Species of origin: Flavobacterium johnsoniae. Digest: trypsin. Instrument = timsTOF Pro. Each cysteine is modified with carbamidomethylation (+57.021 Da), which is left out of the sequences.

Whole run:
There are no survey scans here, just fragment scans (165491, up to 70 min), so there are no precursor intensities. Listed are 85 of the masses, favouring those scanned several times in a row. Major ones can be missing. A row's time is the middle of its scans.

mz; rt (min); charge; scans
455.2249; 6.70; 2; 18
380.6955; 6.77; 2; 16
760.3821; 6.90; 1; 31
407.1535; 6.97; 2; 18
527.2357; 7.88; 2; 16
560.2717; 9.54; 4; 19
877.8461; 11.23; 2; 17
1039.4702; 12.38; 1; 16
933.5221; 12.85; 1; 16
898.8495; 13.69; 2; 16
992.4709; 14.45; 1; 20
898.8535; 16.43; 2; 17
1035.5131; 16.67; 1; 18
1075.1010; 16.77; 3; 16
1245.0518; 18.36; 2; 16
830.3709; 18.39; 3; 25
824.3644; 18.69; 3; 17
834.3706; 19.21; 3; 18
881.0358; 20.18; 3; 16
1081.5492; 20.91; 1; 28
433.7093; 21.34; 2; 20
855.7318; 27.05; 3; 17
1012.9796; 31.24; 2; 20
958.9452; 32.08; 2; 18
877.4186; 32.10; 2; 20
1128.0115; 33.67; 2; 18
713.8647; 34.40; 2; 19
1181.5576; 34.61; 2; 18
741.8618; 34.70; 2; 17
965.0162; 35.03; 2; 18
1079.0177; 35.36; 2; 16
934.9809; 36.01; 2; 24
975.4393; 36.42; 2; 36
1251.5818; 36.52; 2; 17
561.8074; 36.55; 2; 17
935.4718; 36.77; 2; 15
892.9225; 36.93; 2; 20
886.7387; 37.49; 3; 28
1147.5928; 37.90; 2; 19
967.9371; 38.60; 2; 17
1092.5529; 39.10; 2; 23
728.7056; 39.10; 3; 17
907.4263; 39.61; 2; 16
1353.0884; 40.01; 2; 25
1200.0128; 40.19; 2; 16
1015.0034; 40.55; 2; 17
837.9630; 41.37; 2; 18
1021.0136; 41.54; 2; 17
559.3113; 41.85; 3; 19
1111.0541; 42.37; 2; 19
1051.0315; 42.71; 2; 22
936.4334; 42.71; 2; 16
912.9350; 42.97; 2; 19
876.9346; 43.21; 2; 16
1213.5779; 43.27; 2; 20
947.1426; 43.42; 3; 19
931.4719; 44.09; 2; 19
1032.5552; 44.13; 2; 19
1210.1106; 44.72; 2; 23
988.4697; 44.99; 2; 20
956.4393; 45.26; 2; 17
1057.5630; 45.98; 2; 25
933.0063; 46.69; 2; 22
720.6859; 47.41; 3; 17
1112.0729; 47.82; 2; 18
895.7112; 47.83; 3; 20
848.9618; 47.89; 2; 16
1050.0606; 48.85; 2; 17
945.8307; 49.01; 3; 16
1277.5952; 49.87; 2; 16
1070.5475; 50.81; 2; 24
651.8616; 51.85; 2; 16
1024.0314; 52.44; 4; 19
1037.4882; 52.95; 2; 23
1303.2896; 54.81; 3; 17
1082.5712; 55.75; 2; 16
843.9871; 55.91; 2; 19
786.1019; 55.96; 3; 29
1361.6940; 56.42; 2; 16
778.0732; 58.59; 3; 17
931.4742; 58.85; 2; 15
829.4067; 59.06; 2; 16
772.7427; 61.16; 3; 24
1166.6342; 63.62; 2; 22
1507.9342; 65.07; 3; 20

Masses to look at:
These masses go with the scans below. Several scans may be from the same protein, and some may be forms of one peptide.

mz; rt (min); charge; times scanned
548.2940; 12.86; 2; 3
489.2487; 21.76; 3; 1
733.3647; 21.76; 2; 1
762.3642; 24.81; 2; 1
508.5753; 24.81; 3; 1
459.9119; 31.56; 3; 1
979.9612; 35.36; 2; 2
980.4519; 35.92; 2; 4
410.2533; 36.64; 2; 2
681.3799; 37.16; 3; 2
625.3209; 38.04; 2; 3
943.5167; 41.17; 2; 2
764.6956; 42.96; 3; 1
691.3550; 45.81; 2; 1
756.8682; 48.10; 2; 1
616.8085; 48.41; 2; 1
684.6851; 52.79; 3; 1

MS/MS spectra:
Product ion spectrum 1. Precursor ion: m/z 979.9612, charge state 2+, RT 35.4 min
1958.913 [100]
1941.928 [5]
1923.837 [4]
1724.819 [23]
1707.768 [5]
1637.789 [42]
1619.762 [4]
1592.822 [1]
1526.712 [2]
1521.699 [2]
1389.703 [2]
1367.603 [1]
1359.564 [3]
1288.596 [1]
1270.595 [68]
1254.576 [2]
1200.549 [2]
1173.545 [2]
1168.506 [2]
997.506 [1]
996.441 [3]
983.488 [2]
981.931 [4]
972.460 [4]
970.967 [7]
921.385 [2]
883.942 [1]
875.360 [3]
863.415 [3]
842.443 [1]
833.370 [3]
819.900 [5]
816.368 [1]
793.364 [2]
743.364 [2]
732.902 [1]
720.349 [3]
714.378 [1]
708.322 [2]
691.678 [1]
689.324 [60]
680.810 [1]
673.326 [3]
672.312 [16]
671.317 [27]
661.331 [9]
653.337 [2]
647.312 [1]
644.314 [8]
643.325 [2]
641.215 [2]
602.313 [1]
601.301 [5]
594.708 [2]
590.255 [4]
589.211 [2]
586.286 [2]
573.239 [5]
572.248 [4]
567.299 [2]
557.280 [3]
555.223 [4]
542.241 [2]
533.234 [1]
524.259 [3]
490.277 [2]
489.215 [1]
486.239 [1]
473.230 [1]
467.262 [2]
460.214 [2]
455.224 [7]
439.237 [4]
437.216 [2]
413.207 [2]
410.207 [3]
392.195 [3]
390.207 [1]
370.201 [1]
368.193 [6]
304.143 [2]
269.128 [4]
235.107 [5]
Match: SFSPNGVPTDDVAAYYQK (very strong, 99%)
Labelled peaks:
601.30 y4
743.36 y6
842.44 y7
1173.55 y10
1270.60 y11
1637.79 y15
1724.82 y16
235.11 b2
533.23 b5
590.26 b6
689.32 b7
1521.70 b15
1619.76 y15-H2O
1707.77 y16-NH3
572.25 b6-H2O
573.24 b6-NH3
671.32 b7-H2O
672.31 b7-NH3
661.33 a7
970.97 precursor-H2O^2+
1958.91 precursor
368.19 int PNGV
413.21 int VPTD

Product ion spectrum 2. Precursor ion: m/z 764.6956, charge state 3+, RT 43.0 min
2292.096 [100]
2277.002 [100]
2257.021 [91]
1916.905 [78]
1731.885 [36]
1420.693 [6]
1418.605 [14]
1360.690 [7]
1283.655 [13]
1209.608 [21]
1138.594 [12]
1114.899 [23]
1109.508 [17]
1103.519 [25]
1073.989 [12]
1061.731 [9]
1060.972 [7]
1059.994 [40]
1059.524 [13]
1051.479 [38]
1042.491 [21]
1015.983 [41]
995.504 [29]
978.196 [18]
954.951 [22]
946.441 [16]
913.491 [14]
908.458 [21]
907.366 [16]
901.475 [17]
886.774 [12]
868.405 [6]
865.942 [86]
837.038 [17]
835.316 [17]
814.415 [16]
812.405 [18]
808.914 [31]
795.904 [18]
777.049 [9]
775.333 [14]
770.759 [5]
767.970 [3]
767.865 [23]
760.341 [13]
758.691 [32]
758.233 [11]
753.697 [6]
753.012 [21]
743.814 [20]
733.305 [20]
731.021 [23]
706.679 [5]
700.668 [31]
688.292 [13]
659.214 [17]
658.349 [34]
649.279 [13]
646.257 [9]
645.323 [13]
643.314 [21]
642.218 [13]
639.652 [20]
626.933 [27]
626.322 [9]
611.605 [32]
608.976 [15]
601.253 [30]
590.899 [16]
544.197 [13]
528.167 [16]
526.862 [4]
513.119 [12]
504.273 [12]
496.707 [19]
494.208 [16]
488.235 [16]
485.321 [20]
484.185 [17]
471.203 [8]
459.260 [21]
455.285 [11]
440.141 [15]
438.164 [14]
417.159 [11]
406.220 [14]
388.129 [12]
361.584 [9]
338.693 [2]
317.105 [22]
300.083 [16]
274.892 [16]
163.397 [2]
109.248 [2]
Match: SSSNDANVPHFYGDLALNGWK (strong, 90%)
Labelled peaks:
1283.66 y11
1420.69 y12
808.91 y14^2+
865.94 y15^2+
1916.91 y17
1015.98 y18^2+
1059.52 y19^2+
706.68 y19^3+
775.33 b8
544.20 b6-H2O
659.21 b7-NH3
496.71 b10-NH3^2+
758.69 precursor-H2O^3+

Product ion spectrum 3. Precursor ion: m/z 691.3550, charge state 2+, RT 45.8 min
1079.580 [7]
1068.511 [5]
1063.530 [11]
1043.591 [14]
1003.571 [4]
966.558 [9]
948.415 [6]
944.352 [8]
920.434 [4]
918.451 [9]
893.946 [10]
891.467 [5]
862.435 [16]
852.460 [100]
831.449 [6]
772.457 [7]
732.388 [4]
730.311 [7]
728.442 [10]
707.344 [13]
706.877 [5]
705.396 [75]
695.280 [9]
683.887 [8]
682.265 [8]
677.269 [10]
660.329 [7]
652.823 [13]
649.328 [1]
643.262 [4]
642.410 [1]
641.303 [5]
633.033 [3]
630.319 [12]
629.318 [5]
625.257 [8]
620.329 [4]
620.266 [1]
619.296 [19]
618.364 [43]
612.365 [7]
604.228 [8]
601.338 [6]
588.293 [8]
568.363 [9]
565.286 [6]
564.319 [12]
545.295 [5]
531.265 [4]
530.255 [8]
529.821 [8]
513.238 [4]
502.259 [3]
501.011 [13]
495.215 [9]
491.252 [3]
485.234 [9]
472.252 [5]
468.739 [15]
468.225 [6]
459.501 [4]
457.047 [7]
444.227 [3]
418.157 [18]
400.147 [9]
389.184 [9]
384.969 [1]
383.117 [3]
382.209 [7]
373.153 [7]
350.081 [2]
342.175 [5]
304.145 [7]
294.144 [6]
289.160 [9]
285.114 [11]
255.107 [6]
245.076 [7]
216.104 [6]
Match: STNNLFSPFNLK (strong, 90%)
Labelled peaks:
618.36 y5
705.40 y6
852.46 y7
1079.58 y9
530.26 b5
601.34 y5-NH3
285.11 b3-H2O
400.15 b4-NH3
513.24 b5-NH3
502.26 a5
342.18 int NNL
472.25 int PFNL

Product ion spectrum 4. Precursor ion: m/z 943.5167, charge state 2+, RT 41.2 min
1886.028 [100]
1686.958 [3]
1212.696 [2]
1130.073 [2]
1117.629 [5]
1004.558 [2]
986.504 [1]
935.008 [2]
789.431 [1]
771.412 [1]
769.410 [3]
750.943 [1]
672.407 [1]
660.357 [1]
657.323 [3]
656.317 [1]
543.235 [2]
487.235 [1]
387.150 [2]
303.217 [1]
Match: AEGEVGLILSEGTVIDRK (strong, 90%)
Labelled peaks:
303.22 y2
1117.63 y10
672.41 y12^2+
387.15 b4
543.24 b6
656.32 b7
769.41 b8
1212.70 y11-H2O
935.01 precursor-NH3^2+
1886.03 precursor

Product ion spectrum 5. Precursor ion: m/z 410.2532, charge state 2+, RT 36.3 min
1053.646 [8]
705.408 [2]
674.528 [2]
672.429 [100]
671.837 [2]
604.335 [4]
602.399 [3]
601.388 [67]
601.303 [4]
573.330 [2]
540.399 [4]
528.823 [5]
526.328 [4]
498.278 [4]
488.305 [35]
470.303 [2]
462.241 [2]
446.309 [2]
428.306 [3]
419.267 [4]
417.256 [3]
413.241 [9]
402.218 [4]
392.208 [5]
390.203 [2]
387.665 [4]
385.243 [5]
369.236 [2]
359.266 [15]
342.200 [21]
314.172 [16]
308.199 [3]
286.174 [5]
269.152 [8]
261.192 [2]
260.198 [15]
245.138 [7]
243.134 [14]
Match: FAIEVIK (very strong, 99%)
Labelled peaks:
260.20 y2
359.27 y3
488.31 y4
601.39 y5
672.43 y6
470.30 y4-H2O
243.13 int IE
314.17 int AIE
342.20 int IEV
413.24 int AIEV

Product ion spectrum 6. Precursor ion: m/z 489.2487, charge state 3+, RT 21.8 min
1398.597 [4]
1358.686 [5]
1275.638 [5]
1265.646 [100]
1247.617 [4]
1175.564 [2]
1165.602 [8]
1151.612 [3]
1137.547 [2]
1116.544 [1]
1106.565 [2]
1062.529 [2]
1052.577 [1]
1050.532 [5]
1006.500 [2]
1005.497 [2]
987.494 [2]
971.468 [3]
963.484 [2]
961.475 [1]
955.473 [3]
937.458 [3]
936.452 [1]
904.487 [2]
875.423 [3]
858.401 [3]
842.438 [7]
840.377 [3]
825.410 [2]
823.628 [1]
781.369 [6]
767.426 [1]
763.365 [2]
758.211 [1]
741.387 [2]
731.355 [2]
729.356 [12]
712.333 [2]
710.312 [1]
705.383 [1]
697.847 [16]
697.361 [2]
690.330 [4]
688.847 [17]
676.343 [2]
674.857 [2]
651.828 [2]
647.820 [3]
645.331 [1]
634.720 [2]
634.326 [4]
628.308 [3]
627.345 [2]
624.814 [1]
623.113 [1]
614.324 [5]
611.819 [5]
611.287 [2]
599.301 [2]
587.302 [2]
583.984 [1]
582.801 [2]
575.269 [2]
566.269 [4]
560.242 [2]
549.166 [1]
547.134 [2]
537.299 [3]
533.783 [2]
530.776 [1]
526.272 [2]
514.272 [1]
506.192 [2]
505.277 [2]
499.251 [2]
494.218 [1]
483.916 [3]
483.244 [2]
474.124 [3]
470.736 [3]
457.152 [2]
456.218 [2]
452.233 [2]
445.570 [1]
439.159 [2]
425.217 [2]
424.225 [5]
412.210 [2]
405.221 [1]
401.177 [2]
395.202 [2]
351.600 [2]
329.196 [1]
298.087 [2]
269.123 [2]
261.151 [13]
Match: AETNLREDIYGGK (very strong, 99%)
Labelled peaks:
261.15 y3
424.23 y4
537.30 y5
781.37 y7
937.46 y8
582.80 y10^2+
1265.65 y11
697.85 y12^2+
634.33 y6-H2O
763.37 y7-H2O
1247.62 y11-H2O
624.81 y11-NH3^2+
688.85 y12-H2O^2+
456.22 b8-H2O^2+
483.24 precursor-H2O^3+
401.18 int RED

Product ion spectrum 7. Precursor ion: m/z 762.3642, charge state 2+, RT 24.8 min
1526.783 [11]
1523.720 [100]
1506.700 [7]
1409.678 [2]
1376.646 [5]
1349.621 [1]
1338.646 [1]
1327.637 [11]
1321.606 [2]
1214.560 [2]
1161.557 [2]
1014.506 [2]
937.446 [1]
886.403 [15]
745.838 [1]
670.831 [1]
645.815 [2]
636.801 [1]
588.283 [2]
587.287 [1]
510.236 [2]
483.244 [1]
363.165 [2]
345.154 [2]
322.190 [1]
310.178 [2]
Match: FSQFKPSDYNYK (very strong, 99%)
Labelled peaks:
310.18 y2
587.29 y4
886.40 y7
1014.51 y8
1161.56 y9
1376.65 y11
363.17 b3
510.24 b4
937.45 b8
1214.56 b10
636.80 y10-NH3^2+
345.15 b3-H2O
1523.72 precursor

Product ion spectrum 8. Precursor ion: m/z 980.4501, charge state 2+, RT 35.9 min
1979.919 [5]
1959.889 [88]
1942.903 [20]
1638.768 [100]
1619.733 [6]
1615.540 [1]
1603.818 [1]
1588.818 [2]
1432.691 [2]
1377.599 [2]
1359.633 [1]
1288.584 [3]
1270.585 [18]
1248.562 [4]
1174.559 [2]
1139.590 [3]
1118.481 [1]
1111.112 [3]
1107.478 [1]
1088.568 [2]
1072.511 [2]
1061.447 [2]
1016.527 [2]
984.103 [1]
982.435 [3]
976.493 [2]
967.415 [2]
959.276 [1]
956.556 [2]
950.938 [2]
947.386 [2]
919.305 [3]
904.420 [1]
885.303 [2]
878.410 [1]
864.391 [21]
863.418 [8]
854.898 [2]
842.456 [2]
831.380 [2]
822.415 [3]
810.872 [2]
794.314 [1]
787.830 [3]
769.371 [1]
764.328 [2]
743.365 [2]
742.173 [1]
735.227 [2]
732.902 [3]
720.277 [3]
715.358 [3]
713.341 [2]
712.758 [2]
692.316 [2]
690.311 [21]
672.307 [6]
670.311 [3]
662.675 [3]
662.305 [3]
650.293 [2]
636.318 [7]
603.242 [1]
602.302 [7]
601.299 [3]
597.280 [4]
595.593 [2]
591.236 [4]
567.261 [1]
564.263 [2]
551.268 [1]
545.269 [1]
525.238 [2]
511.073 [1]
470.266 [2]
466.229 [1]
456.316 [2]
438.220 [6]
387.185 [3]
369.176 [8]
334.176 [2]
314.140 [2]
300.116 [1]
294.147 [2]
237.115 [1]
Relative to scan 1, the neutral mass is about 0.98 Da heavier. Shared peaks include scan 1's y4, y6, y7 and y11. Moved by the same mass: scan 1's b6 to 591.24, b7 to 690.31, y15 to 1638.77.
Match: SFSPN[+0.9840]GVPTDDVAAYYQK (strong, 95%)
Labelled peaks:
601.30 y4
743.37 y6
842.46 y7
1072.51 y9
1270.59 y11
1638.77 y15
863.42 y16^2+
591.24 b6
690.31 b7
1118.48 b11
1288.58 b13
1359.63 b14
810.87 y15-H2O^2+
854.90 y16-NH3^2+
672.31 b7-H2O
769.37 b8-H2O
294.15 a3

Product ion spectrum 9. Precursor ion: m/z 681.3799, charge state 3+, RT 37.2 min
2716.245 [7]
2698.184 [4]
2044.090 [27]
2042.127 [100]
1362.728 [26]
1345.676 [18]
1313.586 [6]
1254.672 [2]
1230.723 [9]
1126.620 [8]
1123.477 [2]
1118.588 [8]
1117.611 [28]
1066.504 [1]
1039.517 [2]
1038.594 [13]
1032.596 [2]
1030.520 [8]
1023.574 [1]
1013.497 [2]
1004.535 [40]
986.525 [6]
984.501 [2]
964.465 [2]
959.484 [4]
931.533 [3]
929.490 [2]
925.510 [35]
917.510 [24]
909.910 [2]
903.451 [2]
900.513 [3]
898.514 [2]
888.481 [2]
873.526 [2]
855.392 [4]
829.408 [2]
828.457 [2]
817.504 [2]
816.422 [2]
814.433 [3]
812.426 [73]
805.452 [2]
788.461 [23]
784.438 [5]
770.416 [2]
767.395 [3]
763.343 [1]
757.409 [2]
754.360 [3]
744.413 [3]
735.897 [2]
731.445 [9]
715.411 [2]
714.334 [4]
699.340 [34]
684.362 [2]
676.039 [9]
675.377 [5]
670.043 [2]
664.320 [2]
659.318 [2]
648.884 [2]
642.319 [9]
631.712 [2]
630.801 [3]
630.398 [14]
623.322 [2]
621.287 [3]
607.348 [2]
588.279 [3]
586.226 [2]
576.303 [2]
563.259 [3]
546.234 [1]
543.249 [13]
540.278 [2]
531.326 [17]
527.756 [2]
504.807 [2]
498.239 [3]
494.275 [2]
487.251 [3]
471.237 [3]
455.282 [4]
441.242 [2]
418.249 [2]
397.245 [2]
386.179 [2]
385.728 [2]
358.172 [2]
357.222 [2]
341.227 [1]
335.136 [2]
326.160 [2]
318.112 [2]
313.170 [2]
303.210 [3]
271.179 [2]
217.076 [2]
Against scan 4, the neutral mass is about 156.10 Da heavier. Shared peaks include that scan's y2 and y10. Shifted by that mass: scan 4's b4 to 543.25 (b5 here), b6 to 699.34 (b7 here), b7 to 812.43 (b8 here), b8 to 925.51 (b9 here).
Match: RAEGEVGLILSEGTVIDRK (very strong, 99%)
Labelled peaks:
303.21 y2
418.25 y3
531.33 y4
630.40 y5
731.45 y6
788.46 y7
917.51 y8
1004.54 y9
1117.61 y10
1230.72 y11
543.25 b5
642.32 b6
699.34 b7
812.43 b8
925.51 b9
1038.59 b10
1254.67 b12
357.22 y6-H2O^2+
385.73 y7-H2O^2+
986.53 y9-H2O
607.35 y11-NH3^2+
675.38 precursor-H2O^3+
2042.13 precursor

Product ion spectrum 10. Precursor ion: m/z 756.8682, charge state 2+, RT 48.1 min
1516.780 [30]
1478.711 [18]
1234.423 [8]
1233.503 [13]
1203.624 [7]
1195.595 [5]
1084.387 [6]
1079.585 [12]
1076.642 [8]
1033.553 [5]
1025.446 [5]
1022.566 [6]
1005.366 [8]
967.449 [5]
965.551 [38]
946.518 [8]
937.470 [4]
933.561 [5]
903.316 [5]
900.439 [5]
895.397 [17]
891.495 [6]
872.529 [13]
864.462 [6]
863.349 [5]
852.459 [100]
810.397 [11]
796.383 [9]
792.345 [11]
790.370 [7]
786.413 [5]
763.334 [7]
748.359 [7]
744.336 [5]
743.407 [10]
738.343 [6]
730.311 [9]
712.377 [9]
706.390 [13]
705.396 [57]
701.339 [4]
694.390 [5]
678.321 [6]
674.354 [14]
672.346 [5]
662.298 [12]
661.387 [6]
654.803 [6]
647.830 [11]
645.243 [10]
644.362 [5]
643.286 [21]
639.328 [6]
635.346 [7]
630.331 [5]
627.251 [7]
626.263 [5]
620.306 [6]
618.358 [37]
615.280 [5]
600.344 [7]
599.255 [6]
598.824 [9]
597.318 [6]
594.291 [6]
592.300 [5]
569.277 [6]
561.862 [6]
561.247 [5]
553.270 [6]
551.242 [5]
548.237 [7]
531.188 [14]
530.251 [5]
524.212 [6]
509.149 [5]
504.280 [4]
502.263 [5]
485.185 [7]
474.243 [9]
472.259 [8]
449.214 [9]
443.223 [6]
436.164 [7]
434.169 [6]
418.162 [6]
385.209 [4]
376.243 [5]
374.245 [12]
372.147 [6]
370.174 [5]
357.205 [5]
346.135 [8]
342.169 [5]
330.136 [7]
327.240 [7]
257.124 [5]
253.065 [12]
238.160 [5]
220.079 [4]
Against scan 3, this peptide measures about 131.03 Da heavier. The peaks in common include scan 3's y5, y6, y7 and y9.
Match: MSTNNLFSPFNLK (strong, 90%)
Labelled peaks:
618.36 y5
705.40 y6
852.46 y7
965.55 y8
1079.59 y9
597.32 y10^2+
434.17 b4
895.40 b8
504.28 y4-NH3
639.33 y11-NH3^2+
531.19 b5-NH3
643.29 b6-H2O
748.36 precursor-NH3^2+
443.22 int TNNL

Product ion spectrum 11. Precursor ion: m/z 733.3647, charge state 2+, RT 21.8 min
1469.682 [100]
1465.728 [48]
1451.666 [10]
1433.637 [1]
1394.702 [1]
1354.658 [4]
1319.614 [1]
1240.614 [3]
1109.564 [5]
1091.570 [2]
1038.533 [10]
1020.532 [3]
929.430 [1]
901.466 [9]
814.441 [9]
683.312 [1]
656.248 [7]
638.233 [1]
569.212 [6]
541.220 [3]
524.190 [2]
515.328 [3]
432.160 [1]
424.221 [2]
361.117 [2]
Match: AETNLREDIYGGK (strong, 90%)
Labelled peaks:
424.22 y4
1394.70 y12
929.43 b8
1319.61 b12
1465.73 precursor

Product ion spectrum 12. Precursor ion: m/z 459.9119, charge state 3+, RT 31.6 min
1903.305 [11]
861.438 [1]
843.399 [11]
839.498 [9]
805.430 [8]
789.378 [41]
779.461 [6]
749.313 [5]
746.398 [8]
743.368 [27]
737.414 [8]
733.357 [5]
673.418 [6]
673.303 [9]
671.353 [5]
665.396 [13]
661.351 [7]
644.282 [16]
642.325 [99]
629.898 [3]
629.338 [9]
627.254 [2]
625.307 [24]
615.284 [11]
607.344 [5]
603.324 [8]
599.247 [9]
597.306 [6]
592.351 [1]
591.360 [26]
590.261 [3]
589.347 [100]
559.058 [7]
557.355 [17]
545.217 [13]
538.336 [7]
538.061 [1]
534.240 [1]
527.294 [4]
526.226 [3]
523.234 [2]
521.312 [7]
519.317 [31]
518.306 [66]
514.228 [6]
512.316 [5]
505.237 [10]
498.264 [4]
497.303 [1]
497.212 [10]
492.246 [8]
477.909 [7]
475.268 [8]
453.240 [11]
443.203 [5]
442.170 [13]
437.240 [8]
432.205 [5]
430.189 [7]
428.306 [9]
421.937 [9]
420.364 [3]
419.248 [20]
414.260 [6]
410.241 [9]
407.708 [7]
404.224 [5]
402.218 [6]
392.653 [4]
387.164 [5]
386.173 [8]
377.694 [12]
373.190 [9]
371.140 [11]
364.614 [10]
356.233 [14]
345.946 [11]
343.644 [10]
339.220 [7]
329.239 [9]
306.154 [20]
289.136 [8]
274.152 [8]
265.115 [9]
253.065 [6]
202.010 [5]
Match: KQVGNDFAVIMR (very strong, 99%)
Labelled peaks:
306.15 y2
419.25 y3
518.31 y4
589.35 y5
356.23 b3
527.29 b5
642.33 b6
789.38 b7
289.14 y2-NH3
402.22 y3-NH3
843.40 b8-NH3

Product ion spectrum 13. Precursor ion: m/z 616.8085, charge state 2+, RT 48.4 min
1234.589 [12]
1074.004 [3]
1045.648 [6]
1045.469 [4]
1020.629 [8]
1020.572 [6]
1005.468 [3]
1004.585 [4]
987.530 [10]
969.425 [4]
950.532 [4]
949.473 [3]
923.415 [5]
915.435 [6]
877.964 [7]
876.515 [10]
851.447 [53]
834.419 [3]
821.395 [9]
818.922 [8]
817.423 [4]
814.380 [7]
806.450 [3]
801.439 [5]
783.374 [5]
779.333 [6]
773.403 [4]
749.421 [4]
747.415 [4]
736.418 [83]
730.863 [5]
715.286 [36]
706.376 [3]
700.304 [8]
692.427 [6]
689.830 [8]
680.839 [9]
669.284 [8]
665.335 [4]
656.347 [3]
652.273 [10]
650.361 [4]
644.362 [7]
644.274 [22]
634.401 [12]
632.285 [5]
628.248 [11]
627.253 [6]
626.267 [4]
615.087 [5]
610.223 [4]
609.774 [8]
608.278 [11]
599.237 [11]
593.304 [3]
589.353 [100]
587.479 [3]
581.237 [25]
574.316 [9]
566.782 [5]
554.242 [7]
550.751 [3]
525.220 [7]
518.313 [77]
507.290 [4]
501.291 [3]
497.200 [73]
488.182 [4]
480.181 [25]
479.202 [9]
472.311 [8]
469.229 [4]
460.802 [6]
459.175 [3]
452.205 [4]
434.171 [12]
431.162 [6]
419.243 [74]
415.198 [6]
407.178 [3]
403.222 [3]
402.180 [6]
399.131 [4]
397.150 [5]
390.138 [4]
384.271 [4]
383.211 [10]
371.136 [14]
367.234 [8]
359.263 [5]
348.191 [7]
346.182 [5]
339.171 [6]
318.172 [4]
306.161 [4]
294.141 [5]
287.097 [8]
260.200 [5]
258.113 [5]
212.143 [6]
Relative to scan 12, this peptide measures about 145.11 Da lighter. Recurring here: scan 12's y2, y3, y4 and y5. Shifted by that mass: that scan's b7 to 644.27 (b6 here).
Match: [-17.0265]-QVGNDFAVIMR (very strong, 99%)
Labelled peaks:
306.16 y2
419.24 y3
518.31 y4
589.35 y5
736.42 y6
851.45 y7
497.20 b5
644.27 b6
814.38 b8
501.29 y4-NH3
834.42 y7-NH3
480.18 b5-NH3
626.27 b6-H2O
627.25 b6-NH3
287.10 int GND
434.17 int GNDF

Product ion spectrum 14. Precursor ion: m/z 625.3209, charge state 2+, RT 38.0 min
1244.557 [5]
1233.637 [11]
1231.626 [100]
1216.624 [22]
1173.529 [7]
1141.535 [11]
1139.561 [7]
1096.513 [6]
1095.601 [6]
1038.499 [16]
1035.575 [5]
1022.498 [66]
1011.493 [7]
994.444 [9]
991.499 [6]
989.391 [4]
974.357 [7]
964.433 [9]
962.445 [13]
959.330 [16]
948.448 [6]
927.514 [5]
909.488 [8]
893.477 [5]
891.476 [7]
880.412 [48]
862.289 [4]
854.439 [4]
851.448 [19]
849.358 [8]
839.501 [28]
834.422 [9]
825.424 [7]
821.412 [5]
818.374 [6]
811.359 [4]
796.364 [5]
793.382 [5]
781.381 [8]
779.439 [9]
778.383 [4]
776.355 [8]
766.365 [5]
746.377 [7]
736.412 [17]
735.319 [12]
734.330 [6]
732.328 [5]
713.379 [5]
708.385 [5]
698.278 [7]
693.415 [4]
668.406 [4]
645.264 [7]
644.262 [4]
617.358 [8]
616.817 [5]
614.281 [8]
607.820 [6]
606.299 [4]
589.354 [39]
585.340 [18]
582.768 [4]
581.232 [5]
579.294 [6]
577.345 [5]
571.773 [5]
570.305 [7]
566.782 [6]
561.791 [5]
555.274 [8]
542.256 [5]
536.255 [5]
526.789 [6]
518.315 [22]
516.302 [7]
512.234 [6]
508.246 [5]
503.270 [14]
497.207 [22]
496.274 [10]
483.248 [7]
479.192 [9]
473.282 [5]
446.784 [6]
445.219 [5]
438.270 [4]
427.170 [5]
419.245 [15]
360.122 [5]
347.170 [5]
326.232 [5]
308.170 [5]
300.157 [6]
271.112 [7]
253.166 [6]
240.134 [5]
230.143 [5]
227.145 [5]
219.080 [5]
Compared with scan 13, this peptide measures about 17.02 Da heavier. The peaks in common include that scan's y3, y4, y5, y6 and y7.
Match: QVGNDFAVIMR (very strong, 99%)
Labelled peaks:
419.25 y3
518.32 y4
589.35 y5
736.41 y6
851.45 y7
483.25 y8^2+
1022.50 y9
732.33 b7
834.42 y7-NH3
948.45 y8-NH3
497.21 b5-NH3
644.26 b6-NH3
616.82 precursor-NH3^2+

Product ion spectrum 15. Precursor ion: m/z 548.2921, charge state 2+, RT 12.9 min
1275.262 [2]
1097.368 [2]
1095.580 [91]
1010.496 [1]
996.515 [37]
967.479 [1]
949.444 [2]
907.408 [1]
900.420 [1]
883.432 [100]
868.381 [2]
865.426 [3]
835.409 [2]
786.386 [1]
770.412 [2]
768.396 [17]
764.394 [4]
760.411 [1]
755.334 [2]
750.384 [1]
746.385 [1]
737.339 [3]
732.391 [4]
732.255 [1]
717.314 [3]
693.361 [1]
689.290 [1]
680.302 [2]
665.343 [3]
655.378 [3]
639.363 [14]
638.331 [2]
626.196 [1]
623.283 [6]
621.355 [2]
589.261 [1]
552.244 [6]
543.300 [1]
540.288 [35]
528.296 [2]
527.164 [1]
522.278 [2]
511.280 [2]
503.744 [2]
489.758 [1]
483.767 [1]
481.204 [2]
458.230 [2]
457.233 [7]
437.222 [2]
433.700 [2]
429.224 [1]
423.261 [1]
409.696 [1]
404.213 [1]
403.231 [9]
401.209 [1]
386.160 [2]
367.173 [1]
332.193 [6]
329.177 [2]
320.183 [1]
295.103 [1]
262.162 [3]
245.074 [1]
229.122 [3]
Match: VIDEVHAAGGK (very strong, 99%)
Labelled peaks:
332.19 y4
403.23 y5
540.29 y6
639.36 y7
320.18 y7^2+
768.40 y8
883.43 y9
996.52 y10
457.23 b4
693.36 b6
764.39 b7
750.38 y8-H2O
865.43 y9-H2O
433.70 y9-NH3^2+
489.76 y10-H2O^2+
746.39 b7-H2O
1095.58 precursor
481.20 int DEVH

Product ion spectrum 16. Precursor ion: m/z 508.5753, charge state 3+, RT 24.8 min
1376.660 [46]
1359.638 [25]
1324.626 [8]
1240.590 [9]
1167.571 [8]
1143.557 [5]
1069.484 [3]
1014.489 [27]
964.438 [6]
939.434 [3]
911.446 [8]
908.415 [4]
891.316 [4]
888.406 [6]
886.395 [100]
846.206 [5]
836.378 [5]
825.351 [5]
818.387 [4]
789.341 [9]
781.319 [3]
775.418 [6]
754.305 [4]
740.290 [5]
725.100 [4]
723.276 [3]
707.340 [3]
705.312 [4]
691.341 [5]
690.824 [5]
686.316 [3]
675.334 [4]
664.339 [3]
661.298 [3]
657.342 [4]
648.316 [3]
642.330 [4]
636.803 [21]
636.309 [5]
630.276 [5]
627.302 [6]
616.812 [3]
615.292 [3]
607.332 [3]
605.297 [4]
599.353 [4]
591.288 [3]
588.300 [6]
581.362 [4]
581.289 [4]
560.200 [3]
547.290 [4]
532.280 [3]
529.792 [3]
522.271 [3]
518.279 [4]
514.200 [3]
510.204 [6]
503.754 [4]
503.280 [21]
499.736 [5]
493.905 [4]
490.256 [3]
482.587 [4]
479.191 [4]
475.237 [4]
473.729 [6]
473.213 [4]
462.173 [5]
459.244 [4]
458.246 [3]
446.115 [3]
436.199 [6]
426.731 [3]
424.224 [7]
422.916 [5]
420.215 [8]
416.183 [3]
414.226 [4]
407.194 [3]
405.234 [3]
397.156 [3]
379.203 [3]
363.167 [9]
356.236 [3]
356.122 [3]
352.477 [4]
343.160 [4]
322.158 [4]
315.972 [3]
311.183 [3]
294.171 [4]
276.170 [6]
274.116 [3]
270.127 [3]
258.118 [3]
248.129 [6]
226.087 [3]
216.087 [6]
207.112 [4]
The same neutral mass as scan 7, in a different charge state and at about the same time. Shared peaks include that scan's b3, y7, y8 and y11.
Match: FSQFKPSDYNYK (very strong, 99%)
Labelled peaks:
424.22 y3
789.34 y6
886.40 y7
1014.49 y8
581.29 y9^2+
1376.66 y11
363.17 b3
407.19 y3-NH3
1143.56 y9-H2O
636.31 y10-H2O^2+
636.80 y10-NH3^2+
1359.64 y11-NH3
207.11 a2
276.17 int FK
740.29 int PSDYNY

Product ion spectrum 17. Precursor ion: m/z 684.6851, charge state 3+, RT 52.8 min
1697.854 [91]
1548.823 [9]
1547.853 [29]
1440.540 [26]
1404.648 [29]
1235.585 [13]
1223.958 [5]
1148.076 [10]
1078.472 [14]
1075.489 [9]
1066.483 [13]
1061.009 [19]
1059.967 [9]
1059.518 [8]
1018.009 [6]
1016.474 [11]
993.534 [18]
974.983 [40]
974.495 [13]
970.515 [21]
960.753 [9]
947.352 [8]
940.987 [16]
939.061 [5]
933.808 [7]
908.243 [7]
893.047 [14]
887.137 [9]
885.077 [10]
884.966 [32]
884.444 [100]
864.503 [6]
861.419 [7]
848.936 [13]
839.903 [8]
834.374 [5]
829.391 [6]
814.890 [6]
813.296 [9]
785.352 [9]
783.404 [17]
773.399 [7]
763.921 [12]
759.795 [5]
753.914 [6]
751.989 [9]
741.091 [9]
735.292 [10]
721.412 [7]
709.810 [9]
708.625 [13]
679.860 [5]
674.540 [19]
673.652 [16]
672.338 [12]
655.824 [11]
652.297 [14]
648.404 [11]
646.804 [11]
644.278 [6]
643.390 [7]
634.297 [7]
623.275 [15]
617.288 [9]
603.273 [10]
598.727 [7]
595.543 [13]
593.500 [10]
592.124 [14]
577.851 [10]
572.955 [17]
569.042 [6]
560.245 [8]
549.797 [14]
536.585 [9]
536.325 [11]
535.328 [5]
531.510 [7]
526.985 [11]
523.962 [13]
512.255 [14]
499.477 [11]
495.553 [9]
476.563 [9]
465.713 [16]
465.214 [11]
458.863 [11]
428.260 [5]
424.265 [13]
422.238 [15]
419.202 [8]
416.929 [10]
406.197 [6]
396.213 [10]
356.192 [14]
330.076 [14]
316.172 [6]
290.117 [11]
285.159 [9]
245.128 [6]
Match: NGIAMSEKDIEDTILAFGK (very strong, 99%)
Labelled peaks:
422.24 y4
535.33 y5
648.40 y6
993.53 y9
783.40 y14^2+
848.94 y15^2+
884.44 y16^2+
940.99 y17^2+
285.16 b3
356.19 b4
1059.52 b10
652.30 b12^2+
1404.65 b13
465.21 b9-NH3^2+
290.12 int AMS
316.17 int IAM

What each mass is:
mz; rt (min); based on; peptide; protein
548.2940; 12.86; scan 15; VIDEVHAAGGK; 2,4-dienoyl-CoA reductase (A0A1M5MJV0)
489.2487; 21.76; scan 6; AETNLREDIYGGK; 2,4-dienoyl-CoA reductase (A0A1M5MJV0)
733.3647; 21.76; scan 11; AETNLREDIYGGK; 2,4-dienoyl-CoA reductase (A0A1M5MJV0)
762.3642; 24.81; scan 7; FSQFKPSDYNYK; 2,4-dienoyl-CoA reductase (A0A1M5MJV0)
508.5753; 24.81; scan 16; FSQFKPSDYNYK; 2,4-dienoyl-CoA reductase (A0A1M5MJV0)
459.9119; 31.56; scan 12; KQVGNDFAVIMR; 2,4-dienoyl-CoA reductase (A0A1M5MJV0)
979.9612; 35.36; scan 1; SFSPNGVPTDDVAAYYQK; 2,4-dienoyl-CoA reductase (A0A1M5MJV0)
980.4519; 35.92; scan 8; SFSPN[+0.9840]GVPTDDVAAYYQK; 2,4-dienoyl-CoA reductase (A0A1M5MJV0)
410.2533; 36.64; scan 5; FAIEVIK; 2,4-dienoyl-CoA reductase (A0A1M5MJV0)
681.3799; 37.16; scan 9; RAEGEVGLILSEGTVIDRK; 2,4-dienoyl-CoA reductase (A0A1M5MJV0)
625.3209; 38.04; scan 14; QVGNDFAVIMR; 2,4-dienoyl-CoA reductase (A0A1M5MJV0)
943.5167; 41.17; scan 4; AEGEVGLILSEGTVIDRK; 2,4-dienoyl-CoA reductase (A0A1M5MJV0)
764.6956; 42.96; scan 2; SSSNDANVPHFYGDLALNGWK; 2,4-dienoyl-CoA reductase (A0A1M5MJV0)
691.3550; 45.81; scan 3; STNNLFSPFNLK; 2,4-dienoyl-CoA reductase (A0A1M5MJV0)
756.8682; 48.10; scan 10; MSTNNLFSPFNLK; 2,4-dienoyl-CoA reductase (A0A1M5MJV0)
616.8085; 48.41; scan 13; [-17.0265]-QVGNDFAVIMR; 2,4-dienoyl-CoA reductase (A0A1M5MJV0)
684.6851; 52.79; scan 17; NGIAMSEKDIEDTILAFGK; 2,4-dienoyl-CoA reductase (A0A1M5MJV0)

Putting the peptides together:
- Scans 1, 2, 3, 4, 5, 6, 7, 8, 9, 10, 11, 12, 13, 14, 15, 16 and 17: 13 peptides of 2,4-dienoyl-CoA reductase (SAMN05444388_104200, A0A1M5MJV0). These scans cover residues 1-13, 29-86, 88-98, 135-153, 182-194, 202-208 and 212-235 of its 368 residues.